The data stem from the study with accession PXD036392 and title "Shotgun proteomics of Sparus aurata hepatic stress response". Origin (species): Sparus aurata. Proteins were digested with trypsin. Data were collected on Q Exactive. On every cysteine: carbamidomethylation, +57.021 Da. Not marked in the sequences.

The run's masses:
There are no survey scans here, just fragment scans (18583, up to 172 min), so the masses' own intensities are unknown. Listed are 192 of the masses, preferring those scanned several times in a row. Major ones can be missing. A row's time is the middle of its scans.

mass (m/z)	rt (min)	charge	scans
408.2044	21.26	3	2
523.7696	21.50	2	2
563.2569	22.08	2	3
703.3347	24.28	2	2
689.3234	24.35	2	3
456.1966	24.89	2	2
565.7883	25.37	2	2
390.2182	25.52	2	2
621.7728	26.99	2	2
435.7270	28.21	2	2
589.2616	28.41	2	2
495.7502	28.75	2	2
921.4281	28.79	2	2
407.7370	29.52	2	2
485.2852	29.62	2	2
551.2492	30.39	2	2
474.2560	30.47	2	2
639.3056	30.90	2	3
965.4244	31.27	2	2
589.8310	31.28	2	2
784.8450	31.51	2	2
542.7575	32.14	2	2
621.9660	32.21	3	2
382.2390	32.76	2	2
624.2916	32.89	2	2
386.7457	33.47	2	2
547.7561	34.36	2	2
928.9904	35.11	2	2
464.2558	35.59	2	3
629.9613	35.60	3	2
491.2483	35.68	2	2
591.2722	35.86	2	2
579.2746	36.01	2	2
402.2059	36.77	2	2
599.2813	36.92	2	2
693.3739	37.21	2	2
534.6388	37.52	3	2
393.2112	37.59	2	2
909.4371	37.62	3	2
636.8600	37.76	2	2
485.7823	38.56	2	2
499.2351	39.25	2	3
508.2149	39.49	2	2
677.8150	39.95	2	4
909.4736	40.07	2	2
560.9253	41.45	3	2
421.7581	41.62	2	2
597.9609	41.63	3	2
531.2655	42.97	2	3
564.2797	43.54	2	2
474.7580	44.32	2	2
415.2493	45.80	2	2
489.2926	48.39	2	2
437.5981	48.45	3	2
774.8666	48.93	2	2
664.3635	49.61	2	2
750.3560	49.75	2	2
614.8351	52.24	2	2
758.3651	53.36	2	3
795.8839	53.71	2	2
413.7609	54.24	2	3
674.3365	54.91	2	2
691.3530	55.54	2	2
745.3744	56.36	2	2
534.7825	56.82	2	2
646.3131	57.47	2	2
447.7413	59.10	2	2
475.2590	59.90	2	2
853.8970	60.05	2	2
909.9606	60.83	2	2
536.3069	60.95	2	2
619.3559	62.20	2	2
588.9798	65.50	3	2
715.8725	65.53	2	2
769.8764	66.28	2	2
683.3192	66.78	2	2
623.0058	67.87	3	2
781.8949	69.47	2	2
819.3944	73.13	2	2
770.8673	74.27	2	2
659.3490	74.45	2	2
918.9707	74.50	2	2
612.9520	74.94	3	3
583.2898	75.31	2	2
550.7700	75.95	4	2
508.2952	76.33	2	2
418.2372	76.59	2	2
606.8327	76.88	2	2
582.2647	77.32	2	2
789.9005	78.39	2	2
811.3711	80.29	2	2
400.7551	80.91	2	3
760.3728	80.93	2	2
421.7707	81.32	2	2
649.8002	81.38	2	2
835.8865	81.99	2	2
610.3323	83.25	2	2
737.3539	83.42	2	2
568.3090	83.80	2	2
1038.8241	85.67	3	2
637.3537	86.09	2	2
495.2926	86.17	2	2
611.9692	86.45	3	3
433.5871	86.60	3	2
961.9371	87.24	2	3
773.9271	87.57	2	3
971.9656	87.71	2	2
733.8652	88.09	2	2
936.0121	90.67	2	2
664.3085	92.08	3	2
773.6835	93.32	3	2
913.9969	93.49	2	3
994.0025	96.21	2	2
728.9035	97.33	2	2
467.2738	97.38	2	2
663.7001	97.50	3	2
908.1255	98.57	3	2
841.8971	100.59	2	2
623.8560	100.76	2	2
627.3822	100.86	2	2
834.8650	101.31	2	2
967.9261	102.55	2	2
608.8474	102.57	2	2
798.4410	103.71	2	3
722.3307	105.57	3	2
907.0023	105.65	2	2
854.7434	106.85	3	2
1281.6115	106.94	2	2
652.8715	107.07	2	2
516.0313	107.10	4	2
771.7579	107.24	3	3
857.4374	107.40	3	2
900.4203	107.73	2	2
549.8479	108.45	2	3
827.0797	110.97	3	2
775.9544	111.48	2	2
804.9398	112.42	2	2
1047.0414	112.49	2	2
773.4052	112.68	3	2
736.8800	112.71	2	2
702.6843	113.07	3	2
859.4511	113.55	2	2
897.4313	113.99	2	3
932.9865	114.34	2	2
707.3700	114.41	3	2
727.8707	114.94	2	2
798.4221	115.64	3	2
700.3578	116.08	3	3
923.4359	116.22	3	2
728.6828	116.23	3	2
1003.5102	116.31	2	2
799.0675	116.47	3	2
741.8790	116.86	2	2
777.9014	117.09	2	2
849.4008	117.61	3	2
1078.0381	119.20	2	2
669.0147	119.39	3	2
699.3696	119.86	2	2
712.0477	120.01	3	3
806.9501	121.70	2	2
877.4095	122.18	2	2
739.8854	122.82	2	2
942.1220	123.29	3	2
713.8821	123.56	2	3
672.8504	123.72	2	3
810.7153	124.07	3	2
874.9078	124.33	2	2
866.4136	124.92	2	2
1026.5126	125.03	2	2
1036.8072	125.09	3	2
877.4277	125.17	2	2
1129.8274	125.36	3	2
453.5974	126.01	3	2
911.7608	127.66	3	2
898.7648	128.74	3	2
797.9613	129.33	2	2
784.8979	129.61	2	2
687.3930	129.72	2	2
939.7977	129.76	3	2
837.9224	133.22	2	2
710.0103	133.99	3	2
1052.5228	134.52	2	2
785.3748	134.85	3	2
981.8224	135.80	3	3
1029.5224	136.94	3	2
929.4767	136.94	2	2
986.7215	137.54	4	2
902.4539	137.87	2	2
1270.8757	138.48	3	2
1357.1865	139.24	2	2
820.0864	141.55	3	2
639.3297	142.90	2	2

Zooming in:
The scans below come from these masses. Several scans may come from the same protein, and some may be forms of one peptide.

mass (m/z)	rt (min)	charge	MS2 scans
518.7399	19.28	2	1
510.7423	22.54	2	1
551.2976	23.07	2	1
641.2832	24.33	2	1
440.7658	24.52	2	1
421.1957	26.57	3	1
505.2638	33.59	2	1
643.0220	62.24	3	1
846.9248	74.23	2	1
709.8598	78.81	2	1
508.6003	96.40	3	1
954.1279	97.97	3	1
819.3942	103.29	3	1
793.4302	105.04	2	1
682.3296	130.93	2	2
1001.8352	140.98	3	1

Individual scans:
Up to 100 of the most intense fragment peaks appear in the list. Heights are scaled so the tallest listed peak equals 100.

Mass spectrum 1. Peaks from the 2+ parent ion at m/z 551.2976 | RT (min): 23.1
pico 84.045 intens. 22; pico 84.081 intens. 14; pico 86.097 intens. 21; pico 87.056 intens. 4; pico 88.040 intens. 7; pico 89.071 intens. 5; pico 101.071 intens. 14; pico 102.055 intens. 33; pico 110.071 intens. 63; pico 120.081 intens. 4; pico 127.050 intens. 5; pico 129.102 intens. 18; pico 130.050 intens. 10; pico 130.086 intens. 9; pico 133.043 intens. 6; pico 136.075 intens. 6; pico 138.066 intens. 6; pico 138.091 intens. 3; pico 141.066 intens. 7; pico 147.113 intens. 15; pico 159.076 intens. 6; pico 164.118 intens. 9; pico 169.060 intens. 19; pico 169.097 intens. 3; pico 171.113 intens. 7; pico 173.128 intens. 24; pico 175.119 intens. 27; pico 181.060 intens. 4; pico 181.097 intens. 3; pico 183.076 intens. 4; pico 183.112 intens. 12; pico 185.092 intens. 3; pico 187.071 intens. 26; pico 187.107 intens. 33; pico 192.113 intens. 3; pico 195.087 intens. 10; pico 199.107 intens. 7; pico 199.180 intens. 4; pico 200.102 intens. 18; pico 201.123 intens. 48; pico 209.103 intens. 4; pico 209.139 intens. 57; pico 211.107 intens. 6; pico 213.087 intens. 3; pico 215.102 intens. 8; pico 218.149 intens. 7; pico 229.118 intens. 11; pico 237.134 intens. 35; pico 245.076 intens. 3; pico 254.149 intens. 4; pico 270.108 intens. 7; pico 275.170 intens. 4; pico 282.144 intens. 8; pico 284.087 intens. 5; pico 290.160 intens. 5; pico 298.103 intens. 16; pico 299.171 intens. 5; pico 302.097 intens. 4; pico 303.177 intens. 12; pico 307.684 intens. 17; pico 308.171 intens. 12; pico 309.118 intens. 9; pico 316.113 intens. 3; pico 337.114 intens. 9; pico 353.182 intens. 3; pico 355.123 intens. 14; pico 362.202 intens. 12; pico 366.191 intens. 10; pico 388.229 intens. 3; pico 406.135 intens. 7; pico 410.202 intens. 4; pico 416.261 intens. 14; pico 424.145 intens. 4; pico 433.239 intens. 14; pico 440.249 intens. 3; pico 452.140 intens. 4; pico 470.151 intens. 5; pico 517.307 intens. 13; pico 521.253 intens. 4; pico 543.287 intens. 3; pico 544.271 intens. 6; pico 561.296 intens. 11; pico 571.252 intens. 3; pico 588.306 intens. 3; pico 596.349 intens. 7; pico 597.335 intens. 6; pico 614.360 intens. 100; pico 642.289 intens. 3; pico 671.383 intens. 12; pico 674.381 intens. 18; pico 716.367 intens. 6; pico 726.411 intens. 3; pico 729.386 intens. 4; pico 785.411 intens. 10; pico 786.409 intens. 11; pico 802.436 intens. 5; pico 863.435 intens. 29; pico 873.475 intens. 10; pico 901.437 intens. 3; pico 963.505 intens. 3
Best hit: EVAQLQASGAK [almost certain, 99%]
Annotated peaks: 147.113 -> y1, 218.149 -> y2, 275.170 -> y3, 362.202 -> y4, 433.239 -> y5, 561.296 -> y6, 674.381 -> y7, 802.436 -> y8, 873.475 -> y9, 229.118 -> b2, 129.102 -> y1-18, 130.086 -> y1-17, 543.287 -> y6-18, 544.271 -> y6-17, 785.411 -> y8-17, 211.107 -> b2-18, 282.144 -> b3-18, 410.202 -> b4-18, 102.055 -> a1, 201.123 -> a2, 299.171 -> int VAQ, 84.045 -> imm E-18, 84.081 -> imm K-17, 86.097 -> imm L/I, 101.071 -> imm Q
Looks chimeric with: EGEGDPTLQR, charge 2, m/z 551.26; its peaks: 175.119 -> y1, 187.071 -> b2, 303.177 -> y2, 316.113 -> b3, 416.261 -> y3, 517.307 -> y4, 614.360 -> y5, 729.386 -> y6, 786.409 -> y7

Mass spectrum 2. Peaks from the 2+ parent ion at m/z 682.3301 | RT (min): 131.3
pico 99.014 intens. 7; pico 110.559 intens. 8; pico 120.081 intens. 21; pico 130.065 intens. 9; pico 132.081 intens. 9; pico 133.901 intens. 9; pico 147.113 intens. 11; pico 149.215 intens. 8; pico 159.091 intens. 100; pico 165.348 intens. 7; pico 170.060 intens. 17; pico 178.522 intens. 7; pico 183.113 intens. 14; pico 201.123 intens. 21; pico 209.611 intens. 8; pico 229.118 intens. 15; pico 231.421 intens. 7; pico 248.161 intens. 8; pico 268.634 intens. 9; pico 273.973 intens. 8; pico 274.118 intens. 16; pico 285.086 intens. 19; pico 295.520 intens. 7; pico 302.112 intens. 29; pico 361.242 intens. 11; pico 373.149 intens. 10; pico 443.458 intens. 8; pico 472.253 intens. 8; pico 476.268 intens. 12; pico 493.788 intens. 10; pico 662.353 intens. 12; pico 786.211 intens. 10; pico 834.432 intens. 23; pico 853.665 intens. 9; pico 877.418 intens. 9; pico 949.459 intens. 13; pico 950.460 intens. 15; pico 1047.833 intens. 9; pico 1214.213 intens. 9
Best hit: LDWDTAWDLTK [almost certain, 99%]
Annotated peaks: 147.113 -> y1, 248.161 -> y2, 361.242 -> y3, 476.268 -> y4, 662.353 -> y5, 834.432 -> y7, 949.459 -> y8, 229.118 -> b2, 201.123 -> a2, 274.118 -> int DW-28, 302.112 -> int DW, 373.149 -> int AWD, 159.091 -> imm W, 950.460 -> y8+i

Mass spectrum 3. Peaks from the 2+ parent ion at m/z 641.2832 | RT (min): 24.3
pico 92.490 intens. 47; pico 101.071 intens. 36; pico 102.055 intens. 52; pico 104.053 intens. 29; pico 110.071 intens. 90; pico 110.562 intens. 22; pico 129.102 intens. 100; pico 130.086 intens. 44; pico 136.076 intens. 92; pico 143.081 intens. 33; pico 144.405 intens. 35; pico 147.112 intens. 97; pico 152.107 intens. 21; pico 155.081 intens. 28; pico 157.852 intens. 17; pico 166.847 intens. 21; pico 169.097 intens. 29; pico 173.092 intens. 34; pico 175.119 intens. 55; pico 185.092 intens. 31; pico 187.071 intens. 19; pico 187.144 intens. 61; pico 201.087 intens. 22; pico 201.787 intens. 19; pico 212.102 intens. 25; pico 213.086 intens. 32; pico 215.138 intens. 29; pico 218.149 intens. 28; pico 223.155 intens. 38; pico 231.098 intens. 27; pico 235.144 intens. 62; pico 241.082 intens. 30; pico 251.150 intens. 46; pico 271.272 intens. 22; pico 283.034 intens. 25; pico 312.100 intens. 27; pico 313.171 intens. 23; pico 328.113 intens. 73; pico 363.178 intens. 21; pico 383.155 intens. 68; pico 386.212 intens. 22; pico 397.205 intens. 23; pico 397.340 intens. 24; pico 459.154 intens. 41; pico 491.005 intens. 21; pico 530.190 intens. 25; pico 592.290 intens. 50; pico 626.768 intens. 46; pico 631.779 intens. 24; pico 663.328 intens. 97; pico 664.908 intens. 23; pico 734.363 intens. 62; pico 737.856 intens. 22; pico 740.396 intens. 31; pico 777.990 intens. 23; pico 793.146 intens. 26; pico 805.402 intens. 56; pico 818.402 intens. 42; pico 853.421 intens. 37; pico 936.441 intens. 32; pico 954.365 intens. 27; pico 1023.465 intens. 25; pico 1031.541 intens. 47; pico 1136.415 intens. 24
Best hit: EESMAAAGSSVDK [almost certain, 99%]
Annotated peaks: 147.112 -> y1, 592.290 -> y6, 663.328 -> y7, 734.363 -> y8, 805.402 -> y9, 936.441 -> y10, 1023.465 -> y11, 129.102 -> y1-18, 130.086 -> y1-17, 241.082 -> b2-18, 328.113 -> b3-18, 459.154 -> b4-18, 530.190 -> b5-18, 102.055 -> a1, 231.098 -> a2, 104.053 -> imm M

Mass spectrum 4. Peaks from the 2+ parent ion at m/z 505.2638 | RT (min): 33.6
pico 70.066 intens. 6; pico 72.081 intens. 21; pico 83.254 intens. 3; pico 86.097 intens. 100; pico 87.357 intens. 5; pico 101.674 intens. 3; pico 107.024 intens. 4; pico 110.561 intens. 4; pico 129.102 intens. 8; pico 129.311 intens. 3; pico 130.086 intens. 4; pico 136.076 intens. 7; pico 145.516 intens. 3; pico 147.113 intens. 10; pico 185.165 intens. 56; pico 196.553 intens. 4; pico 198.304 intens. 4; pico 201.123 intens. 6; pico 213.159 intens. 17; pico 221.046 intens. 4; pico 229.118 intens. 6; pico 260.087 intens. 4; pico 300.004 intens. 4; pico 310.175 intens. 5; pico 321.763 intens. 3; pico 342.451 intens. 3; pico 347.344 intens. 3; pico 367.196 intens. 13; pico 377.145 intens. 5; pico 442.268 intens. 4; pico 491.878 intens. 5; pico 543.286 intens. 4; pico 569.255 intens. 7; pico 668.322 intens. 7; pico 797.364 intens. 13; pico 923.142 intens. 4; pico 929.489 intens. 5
Best hit: IVEVSDGYK [almost certain, 99%]
Annotated peaks: 147.113 -> y1, 310.175 -> y2, 367.196 -> y3, 569.255 -> y5, 668.322 -> y6, 797.364 -> y7, 213.159 -> b2, 129.102 -> y1-18, 130.086 -> y1-17, 185.165 -> a2, 201.123 -> int VE-28, 229.118 -> int VE, 260.087 -> int SDG, 72.081 -> imm V, 86.097 -> imm L/I, 136.076 -> imm Y

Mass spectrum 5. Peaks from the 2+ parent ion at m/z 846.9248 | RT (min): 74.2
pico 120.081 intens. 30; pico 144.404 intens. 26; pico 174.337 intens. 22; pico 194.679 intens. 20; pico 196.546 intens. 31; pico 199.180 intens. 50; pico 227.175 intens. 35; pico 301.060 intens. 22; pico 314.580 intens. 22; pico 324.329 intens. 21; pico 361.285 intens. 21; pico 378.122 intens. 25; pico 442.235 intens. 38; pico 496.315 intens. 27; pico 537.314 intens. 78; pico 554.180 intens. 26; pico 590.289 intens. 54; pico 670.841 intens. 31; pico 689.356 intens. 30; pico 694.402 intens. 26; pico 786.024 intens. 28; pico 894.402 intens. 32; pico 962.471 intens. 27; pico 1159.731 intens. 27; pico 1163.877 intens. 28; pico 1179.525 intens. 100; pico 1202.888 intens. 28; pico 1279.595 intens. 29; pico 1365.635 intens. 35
Best hit: ILTSVGCCIVGQTER [highly likely, 90%]
Annotated peaks: 590.289 -> y5, 689.356 -> y6, 962.471 -> y8, 1179.525 -> y10, 1365.635 -> y12, 227.175 -> b2, 496.315 -> b5-18, 199.180 -> a2

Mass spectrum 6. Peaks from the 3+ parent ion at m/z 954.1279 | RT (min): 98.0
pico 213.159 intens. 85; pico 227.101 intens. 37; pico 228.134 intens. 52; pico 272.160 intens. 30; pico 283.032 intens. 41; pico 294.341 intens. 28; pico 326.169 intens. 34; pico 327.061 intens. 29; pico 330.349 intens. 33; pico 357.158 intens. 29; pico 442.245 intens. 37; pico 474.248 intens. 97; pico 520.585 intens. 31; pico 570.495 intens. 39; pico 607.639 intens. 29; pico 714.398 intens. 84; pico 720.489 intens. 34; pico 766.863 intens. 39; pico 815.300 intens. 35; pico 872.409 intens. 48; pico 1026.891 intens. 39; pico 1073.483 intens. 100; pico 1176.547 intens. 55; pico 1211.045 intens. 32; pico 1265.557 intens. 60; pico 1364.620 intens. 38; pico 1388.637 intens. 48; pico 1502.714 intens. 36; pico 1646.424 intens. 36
Best hit: VIVQFQPSSMPDEWGTTQDGQTRPR [about even, 60%] / something else [about even, 40%]
Annotated peaks: 714.398 -> y6, 872.409 -> y15^2, 1073.483 -> y19^2, 1211.045 -> y21^2, 213.159 -> b2

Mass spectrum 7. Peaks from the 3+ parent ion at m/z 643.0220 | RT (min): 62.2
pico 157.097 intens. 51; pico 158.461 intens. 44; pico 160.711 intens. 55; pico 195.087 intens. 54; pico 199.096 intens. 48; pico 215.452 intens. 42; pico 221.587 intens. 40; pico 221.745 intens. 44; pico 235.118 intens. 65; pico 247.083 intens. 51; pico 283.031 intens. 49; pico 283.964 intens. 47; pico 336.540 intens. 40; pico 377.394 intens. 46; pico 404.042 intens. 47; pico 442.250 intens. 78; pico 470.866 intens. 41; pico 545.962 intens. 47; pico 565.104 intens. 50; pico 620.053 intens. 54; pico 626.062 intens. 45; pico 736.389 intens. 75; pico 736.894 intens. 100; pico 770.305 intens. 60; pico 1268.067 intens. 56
Best hit: GVISVPHGIQQTLQQHGK [about even, 60%] / something else [about even, 40%]
Annotated peaks: 736.389 -> y13^2, 157.097 -> b2, 736.894 -> y13^2+i

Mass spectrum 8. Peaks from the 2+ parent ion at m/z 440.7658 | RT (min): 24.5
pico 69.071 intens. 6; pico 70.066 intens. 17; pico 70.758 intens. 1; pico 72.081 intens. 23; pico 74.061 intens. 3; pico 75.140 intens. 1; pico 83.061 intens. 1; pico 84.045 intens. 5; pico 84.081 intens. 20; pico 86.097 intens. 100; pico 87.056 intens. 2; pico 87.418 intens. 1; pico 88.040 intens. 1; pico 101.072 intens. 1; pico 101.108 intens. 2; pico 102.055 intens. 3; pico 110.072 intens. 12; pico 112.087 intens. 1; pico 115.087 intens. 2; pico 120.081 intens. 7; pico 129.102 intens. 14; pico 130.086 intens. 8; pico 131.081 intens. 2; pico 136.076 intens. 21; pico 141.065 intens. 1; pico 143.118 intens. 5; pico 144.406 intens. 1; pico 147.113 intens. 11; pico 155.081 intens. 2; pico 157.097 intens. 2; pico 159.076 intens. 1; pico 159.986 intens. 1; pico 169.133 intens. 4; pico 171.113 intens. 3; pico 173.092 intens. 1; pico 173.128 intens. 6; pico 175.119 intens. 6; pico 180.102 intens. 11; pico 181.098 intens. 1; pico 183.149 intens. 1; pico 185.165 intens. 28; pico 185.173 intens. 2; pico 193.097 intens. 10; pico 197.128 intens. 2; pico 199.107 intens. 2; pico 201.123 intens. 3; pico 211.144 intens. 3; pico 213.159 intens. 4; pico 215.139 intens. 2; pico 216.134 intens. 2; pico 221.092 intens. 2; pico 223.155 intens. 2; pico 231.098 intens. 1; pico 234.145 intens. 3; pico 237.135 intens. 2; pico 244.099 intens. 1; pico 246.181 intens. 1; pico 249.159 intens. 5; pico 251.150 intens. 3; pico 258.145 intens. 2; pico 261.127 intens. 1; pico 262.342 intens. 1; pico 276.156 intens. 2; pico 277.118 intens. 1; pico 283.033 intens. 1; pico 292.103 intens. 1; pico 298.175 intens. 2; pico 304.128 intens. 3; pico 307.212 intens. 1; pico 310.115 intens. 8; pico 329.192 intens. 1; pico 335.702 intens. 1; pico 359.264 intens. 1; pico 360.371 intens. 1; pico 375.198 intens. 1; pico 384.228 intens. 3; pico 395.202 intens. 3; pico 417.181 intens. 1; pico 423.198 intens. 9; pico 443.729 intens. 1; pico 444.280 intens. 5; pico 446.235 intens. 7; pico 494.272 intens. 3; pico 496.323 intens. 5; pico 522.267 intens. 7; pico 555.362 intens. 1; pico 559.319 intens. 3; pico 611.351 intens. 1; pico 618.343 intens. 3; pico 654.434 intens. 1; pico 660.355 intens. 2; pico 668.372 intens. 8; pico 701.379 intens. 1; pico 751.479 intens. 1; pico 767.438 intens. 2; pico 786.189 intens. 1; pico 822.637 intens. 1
Best hit: IVGDHLVK [almost certain, 99%]
Annotated peaks: 147.113 -> y1, 246.181 -> y2, 359.264 -> y3, 496.323 -> y4, 611.351 -> y5, 668.372 -> y6, 767.438 -> y7, 384.228 -> y7^2, 213.159 -> b2, 522.267 -> b5, 129.102 -> y1-18, 130.086 -> y1-17, 185.165 -> a2, 494.272 -> a5, 157.097 -> int VG, 223.155 -> int HL-28, 251.150 -> int HL, 310.115 -> int GDH, 423.198 -> int GDHL, 72.081 -> imm V, 84.081 -> imm K-17, 86.097 -> imm L/I, 88.040 -> imm D, 101.108 -> imm K, 110.072 -> imm H

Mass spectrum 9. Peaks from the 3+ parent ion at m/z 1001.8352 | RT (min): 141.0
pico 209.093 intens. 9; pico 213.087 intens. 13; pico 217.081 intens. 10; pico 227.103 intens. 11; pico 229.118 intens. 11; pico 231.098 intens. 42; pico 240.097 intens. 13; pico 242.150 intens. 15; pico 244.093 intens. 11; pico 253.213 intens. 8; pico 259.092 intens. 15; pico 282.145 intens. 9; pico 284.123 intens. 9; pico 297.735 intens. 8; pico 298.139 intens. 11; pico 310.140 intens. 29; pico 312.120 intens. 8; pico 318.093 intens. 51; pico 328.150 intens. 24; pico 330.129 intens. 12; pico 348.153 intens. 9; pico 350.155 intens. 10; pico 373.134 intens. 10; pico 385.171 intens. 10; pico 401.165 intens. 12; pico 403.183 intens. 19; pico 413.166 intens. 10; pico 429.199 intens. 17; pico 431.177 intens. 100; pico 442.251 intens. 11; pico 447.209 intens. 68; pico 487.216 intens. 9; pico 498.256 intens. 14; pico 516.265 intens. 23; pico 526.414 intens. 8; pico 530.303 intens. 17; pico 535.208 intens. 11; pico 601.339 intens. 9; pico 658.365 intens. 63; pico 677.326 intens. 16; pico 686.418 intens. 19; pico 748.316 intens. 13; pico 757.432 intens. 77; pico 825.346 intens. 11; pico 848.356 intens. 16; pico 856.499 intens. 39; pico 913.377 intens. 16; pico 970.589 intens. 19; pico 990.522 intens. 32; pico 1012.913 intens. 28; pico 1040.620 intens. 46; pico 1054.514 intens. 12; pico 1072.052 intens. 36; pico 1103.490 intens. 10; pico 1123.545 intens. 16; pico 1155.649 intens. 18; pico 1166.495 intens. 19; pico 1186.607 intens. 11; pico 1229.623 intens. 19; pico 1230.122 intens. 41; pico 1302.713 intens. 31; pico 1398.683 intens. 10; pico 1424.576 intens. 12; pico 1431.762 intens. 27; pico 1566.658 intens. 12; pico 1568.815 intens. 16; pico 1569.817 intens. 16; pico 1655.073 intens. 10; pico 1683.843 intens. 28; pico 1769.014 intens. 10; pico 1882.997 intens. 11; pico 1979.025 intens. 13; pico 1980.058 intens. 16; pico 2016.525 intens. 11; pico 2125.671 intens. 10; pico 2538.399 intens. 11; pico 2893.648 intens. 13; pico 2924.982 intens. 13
Best hit: no reliable match

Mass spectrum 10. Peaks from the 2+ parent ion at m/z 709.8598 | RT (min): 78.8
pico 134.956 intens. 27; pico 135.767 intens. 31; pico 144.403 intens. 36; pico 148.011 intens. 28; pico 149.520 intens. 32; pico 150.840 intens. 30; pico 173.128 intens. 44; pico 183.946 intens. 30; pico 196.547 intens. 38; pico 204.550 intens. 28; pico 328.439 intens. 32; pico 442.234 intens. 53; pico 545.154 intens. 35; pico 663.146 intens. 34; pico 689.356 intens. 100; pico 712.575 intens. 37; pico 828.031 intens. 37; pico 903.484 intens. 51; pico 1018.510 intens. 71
Best hit: ASLEDTLGNTELR [highly likely, 90%]
Annotated peaks: 689.356 -> y6, 903.484 -> y8, 1018.510 -> y9

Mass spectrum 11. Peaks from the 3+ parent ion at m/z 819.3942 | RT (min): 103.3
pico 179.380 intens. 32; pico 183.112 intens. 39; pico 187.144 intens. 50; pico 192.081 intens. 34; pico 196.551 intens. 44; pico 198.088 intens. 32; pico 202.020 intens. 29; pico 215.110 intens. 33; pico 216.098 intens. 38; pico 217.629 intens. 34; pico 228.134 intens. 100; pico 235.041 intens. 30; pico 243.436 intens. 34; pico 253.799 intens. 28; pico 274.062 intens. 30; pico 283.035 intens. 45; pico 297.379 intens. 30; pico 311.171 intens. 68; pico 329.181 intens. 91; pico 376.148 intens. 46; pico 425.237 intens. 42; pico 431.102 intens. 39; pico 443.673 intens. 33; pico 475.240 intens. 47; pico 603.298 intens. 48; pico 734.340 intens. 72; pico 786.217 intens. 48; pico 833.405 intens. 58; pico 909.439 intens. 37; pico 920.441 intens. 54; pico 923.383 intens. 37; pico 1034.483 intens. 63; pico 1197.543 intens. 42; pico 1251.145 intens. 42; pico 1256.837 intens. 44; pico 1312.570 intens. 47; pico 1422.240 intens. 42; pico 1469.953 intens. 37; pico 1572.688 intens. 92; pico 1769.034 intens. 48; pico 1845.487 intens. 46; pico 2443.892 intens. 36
Best hit: INTLNLNTPYDYNSVMQYHR [about even, 50%] / LNTLNLNTPYDYNSVMQYHR [about even, 50%]
I/L variants: identical fragment masses.
Annotated peaks (best match): 475.240 -> y3, 603.298 -> y4, 734.340 -> y5, 833.405 -> y6, 920.441 -> y7, 1034.483 -> y8, 1197.543 -> y9, 1312.570 -> y10, 1572.688 -> y12, 228.134 -> b2, 329.181 -> b3, 311.171 -> b3-18, 425.237 -> b4-17, 198.088 -> int NT-18, 216.098 -> int NT, 376.148 -> int PYD

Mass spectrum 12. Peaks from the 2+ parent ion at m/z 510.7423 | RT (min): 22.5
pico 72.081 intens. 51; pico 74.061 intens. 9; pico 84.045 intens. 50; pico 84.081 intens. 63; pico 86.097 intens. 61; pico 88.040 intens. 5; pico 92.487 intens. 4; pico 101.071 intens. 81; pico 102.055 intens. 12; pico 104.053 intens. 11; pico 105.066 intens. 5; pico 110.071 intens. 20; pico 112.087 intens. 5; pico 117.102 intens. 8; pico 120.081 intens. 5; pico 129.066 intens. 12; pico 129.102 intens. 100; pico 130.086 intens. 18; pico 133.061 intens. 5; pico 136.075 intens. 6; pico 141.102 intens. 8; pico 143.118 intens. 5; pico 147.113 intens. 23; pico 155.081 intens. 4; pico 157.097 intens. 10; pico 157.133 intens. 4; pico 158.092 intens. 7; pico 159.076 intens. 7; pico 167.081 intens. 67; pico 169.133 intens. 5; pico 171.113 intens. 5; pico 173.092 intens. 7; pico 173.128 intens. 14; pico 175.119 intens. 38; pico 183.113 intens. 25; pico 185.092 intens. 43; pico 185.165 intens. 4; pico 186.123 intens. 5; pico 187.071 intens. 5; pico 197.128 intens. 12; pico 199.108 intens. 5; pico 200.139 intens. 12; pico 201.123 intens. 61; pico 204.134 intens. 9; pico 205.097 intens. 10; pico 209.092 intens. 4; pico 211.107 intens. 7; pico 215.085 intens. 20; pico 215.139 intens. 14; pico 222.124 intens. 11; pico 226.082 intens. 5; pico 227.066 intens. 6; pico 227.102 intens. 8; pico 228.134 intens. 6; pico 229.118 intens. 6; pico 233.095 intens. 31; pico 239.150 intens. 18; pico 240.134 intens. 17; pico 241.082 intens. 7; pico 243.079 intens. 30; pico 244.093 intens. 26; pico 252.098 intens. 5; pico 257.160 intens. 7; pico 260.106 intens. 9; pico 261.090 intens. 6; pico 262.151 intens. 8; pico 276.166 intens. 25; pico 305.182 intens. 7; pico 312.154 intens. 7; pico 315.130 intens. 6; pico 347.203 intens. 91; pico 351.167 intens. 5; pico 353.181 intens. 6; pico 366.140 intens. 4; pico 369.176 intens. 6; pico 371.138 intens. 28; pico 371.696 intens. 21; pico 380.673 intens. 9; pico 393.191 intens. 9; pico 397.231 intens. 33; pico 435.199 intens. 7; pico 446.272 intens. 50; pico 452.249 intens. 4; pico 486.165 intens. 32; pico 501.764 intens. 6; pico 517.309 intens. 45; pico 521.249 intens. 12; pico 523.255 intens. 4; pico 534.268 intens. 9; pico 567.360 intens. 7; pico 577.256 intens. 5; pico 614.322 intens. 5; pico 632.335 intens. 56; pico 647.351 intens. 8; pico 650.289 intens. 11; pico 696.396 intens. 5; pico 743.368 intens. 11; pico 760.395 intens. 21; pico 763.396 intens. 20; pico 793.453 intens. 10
Best hit: EMQDAVATR [almost certain, 99%]
Annotated peaks: 175.119 -> y1, 276.166 -> y2, 347.203 -> y3, 446.272 -> y4, 517.309 -> y5, 632.335 -> y6, 760.395 -> y7, 261.090 -> b2, 158.092 -> y1-17, 614.322 -> y6-18, 743.368 -> y7-17, 371.696 -> y7-18^2, 243.079 -> b2-18, 371.138 -> b3-18, 486.165 -> b4-18, 102.055 -> a1, 233.095 -> a2, 315.130 -> int QDA, 72.081 -> imm V, 74.061 -> imm T, 84.045 -> imm E-18, 88.040 -> imm D, 101.071 -> imm Q, 104.053 -> imm M, 112.087 -> imm R-17

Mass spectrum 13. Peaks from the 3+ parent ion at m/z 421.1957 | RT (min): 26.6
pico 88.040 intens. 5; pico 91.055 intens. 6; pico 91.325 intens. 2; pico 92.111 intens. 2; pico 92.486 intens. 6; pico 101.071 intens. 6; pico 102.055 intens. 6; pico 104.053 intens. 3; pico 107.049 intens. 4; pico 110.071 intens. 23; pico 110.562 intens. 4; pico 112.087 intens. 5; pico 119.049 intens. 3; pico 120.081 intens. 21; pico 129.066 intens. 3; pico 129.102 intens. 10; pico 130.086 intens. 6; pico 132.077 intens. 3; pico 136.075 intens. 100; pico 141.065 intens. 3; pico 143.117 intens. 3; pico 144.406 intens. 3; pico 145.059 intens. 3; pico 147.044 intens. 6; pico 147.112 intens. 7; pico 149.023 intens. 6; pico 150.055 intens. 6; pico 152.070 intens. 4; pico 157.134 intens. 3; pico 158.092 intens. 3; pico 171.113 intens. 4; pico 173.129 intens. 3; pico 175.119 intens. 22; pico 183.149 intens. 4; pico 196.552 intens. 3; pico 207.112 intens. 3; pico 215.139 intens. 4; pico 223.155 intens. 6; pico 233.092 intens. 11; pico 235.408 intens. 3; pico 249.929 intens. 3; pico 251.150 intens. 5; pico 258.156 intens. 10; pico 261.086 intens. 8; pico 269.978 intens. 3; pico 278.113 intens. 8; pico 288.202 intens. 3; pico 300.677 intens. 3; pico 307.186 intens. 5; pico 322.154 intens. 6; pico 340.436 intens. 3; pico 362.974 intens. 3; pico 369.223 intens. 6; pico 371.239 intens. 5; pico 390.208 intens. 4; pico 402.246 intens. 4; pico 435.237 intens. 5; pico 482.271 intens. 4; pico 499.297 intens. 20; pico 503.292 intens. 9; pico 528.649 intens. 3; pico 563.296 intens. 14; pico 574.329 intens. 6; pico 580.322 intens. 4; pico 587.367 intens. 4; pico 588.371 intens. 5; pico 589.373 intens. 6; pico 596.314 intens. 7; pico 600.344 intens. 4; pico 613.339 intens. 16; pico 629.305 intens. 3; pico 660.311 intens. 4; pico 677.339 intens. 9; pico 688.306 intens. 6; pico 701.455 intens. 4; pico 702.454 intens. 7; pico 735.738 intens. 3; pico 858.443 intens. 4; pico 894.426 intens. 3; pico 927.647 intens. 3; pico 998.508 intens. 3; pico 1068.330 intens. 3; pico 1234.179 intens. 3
Best hit: NCEHFATNLR [almost certain, 99%]
Annotated peaks: 175.119 -> y1, 288.202 -> y2, 402.246 -> y3, 503.292 -> y4, 574.329 -> y5, 158.092 -> y1-17, 102.055 -> imm E, 110.071 -> imm H, 112.087 -> imm R-17, 120.081 -> imm F

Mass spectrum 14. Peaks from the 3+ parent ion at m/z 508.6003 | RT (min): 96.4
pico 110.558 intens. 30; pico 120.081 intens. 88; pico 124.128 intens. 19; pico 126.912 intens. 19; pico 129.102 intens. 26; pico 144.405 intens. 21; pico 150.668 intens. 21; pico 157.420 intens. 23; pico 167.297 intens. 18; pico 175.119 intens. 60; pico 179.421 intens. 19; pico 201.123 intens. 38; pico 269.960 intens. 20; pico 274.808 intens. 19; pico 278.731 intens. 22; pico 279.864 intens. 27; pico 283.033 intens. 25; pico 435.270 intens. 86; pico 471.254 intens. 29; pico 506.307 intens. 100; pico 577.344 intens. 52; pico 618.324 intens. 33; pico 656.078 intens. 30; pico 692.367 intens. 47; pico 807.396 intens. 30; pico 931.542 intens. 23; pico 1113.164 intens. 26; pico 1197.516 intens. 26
Best hit: KLNDFVDDAAFIR [almost certain, 99%]
Annotated peaks: 175.119 -> y1, 435.270 -> y3, 506.307 -> y4, 577.344 -> y5, 692.367 -> y6, 807.396 -> y7, 471.254 -> b4, 618.324 -> b5, 120.081 -> imm F

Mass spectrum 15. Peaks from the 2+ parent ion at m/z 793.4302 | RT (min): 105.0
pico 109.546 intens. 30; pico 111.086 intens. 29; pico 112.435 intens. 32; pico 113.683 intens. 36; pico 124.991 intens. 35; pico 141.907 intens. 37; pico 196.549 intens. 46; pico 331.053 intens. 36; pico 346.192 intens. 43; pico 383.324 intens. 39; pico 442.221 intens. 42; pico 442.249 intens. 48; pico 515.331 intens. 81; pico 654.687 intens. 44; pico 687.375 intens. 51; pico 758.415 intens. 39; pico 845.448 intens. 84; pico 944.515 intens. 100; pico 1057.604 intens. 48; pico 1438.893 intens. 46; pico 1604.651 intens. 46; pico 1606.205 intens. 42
Best hit: ELAQSLVSAGN(deam)GLGIR [highly likely, 90%]
Annotated peaks: 515.331 -> y5, 687.375 -> y7, 758.415 -> y8, 845.448 -> y9, 944.515 -> y10, 1057.604 -> y11

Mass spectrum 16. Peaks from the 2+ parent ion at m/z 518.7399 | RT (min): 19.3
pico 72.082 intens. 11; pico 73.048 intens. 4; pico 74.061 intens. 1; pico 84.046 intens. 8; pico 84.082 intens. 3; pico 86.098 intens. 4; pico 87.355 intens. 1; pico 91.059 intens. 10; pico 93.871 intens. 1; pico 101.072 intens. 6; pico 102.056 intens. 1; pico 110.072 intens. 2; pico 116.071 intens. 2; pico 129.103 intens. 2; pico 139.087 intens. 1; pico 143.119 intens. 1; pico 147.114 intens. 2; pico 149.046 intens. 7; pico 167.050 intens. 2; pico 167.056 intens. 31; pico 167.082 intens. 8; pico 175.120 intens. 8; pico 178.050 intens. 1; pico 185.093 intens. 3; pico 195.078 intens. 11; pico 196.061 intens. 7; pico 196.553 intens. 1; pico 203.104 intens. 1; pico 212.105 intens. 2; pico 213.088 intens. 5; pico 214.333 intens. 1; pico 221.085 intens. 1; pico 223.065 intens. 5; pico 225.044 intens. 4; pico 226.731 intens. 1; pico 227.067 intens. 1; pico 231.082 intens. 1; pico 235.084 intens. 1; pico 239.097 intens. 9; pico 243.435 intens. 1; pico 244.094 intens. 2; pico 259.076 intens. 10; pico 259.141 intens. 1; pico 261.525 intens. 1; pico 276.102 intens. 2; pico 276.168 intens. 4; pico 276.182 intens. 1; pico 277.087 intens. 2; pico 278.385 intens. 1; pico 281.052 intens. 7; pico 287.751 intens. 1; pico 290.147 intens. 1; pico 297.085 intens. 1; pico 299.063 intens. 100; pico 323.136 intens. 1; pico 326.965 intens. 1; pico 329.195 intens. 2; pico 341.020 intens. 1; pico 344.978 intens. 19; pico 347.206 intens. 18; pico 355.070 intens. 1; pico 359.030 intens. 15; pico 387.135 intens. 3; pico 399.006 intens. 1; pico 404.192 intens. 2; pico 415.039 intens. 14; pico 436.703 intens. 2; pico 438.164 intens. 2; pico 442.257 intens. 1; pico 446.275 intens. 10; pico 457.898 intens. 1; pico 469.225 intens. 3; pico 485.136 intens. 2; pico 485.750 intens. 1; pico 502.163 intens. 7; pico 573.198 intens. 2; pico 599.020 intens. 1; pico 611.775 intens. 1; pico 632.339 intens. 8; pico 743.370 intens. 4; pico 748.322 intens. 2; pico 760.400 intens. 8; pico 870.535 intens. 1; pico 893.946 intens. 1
Relative to scan 12, the neutral mass is about 16.00 Da heavier. Shared peaks include scan 12's y1, y2, y3, y4, y6 and y7. Shifted by that mass: that scan's b2 to 277.087.
Best hit: EM(ox)QDAVATR [almost certain, 99%]
Annotated peaks: 175.120 -> y1, 276.168 -> y2, 347.206 -> y3, 446.275 -> y4, 632.339 -> y6, 760.400 -> y7, 277.087 -> b2, 259.141 -> y2-17, 329.195 -> y3-18, 743.370 -> y7-17, 213.088 -> b2-64, 259.076 -> b2-18, 387.135 -> b3-18, 502.163 -> b4-18, 573.198 -> b5-18, 102.056 -> a1, 72.082 -> imm V, 74.061 -> imm T, 84.046 -> imm E-18, 101.072 -> imm Q

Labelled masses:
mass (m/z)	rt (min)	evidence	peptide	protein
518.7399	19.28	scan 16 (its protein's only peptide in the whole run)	EM(ox)QDAVATR	CTSH (rests on one peptide)
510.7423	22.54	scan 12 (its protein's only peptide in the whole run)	EMQDAVATR	CTSH (rests on one peptide)
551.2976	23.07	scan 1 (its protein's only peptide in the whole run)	EVAQLQASGAK	THUMPD1 (rests on one peptide)
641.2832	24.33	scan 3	EESMAAAGSSVDK	ODR4
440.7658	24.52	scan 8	IVGDHLVK	GLYCTK
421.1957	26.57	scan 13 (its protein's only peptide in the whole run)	NCEHFATNLR	Phospholipase A and acyltransferase 4-like (A0A671WSW4) (rests on one peptide)
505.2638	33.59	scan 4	IVEVSDGYK	UGDH
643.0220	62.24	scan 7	GVISVPHGIQQTLQQHGK (uncertain)	GLYCTK, if the peptide is right
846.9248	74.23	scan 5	ILTSVGCCIVGQTER	TYMP
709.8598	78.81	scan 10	ASLEDTLGNTELR	Keratin 18b (A0A671XAV3) (or a close relative)
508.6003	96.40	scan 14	KLNDFVDDAAFIR	PYGL
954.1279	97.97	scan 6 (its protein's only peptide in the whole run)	VIVQFQPSSMPDEWGTTQDGQTRPR (uncertain)	SEC23IP, if the peptide is right (rests on one peptide)
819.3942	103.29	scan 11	INTLNLNTPYDYNSVMQYHR (I or L uncertain)	Metalloendopeptidase (A0A671XG91)
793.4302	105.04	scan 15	ELAQSLVSAGN(deam)GLGIR	TYMP
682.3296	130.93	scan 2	LDWDTAWDLTK	PYGL
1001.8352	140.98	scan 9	not assigned	-

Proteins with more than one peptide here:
- Scans 2 and 14: 2 peptides of Alpha-1,4 glucan phosphorylase (PYGL, A0A671WEA0). These scans cover residues 358-368 and 519-531 of its 853 residues.
- Scans 5 and 15: 2 peptides of Thymidine phosphorylase (TYMP, A0A671W724). These scans cover residues 178-192 and 252-267 of its 483 residues.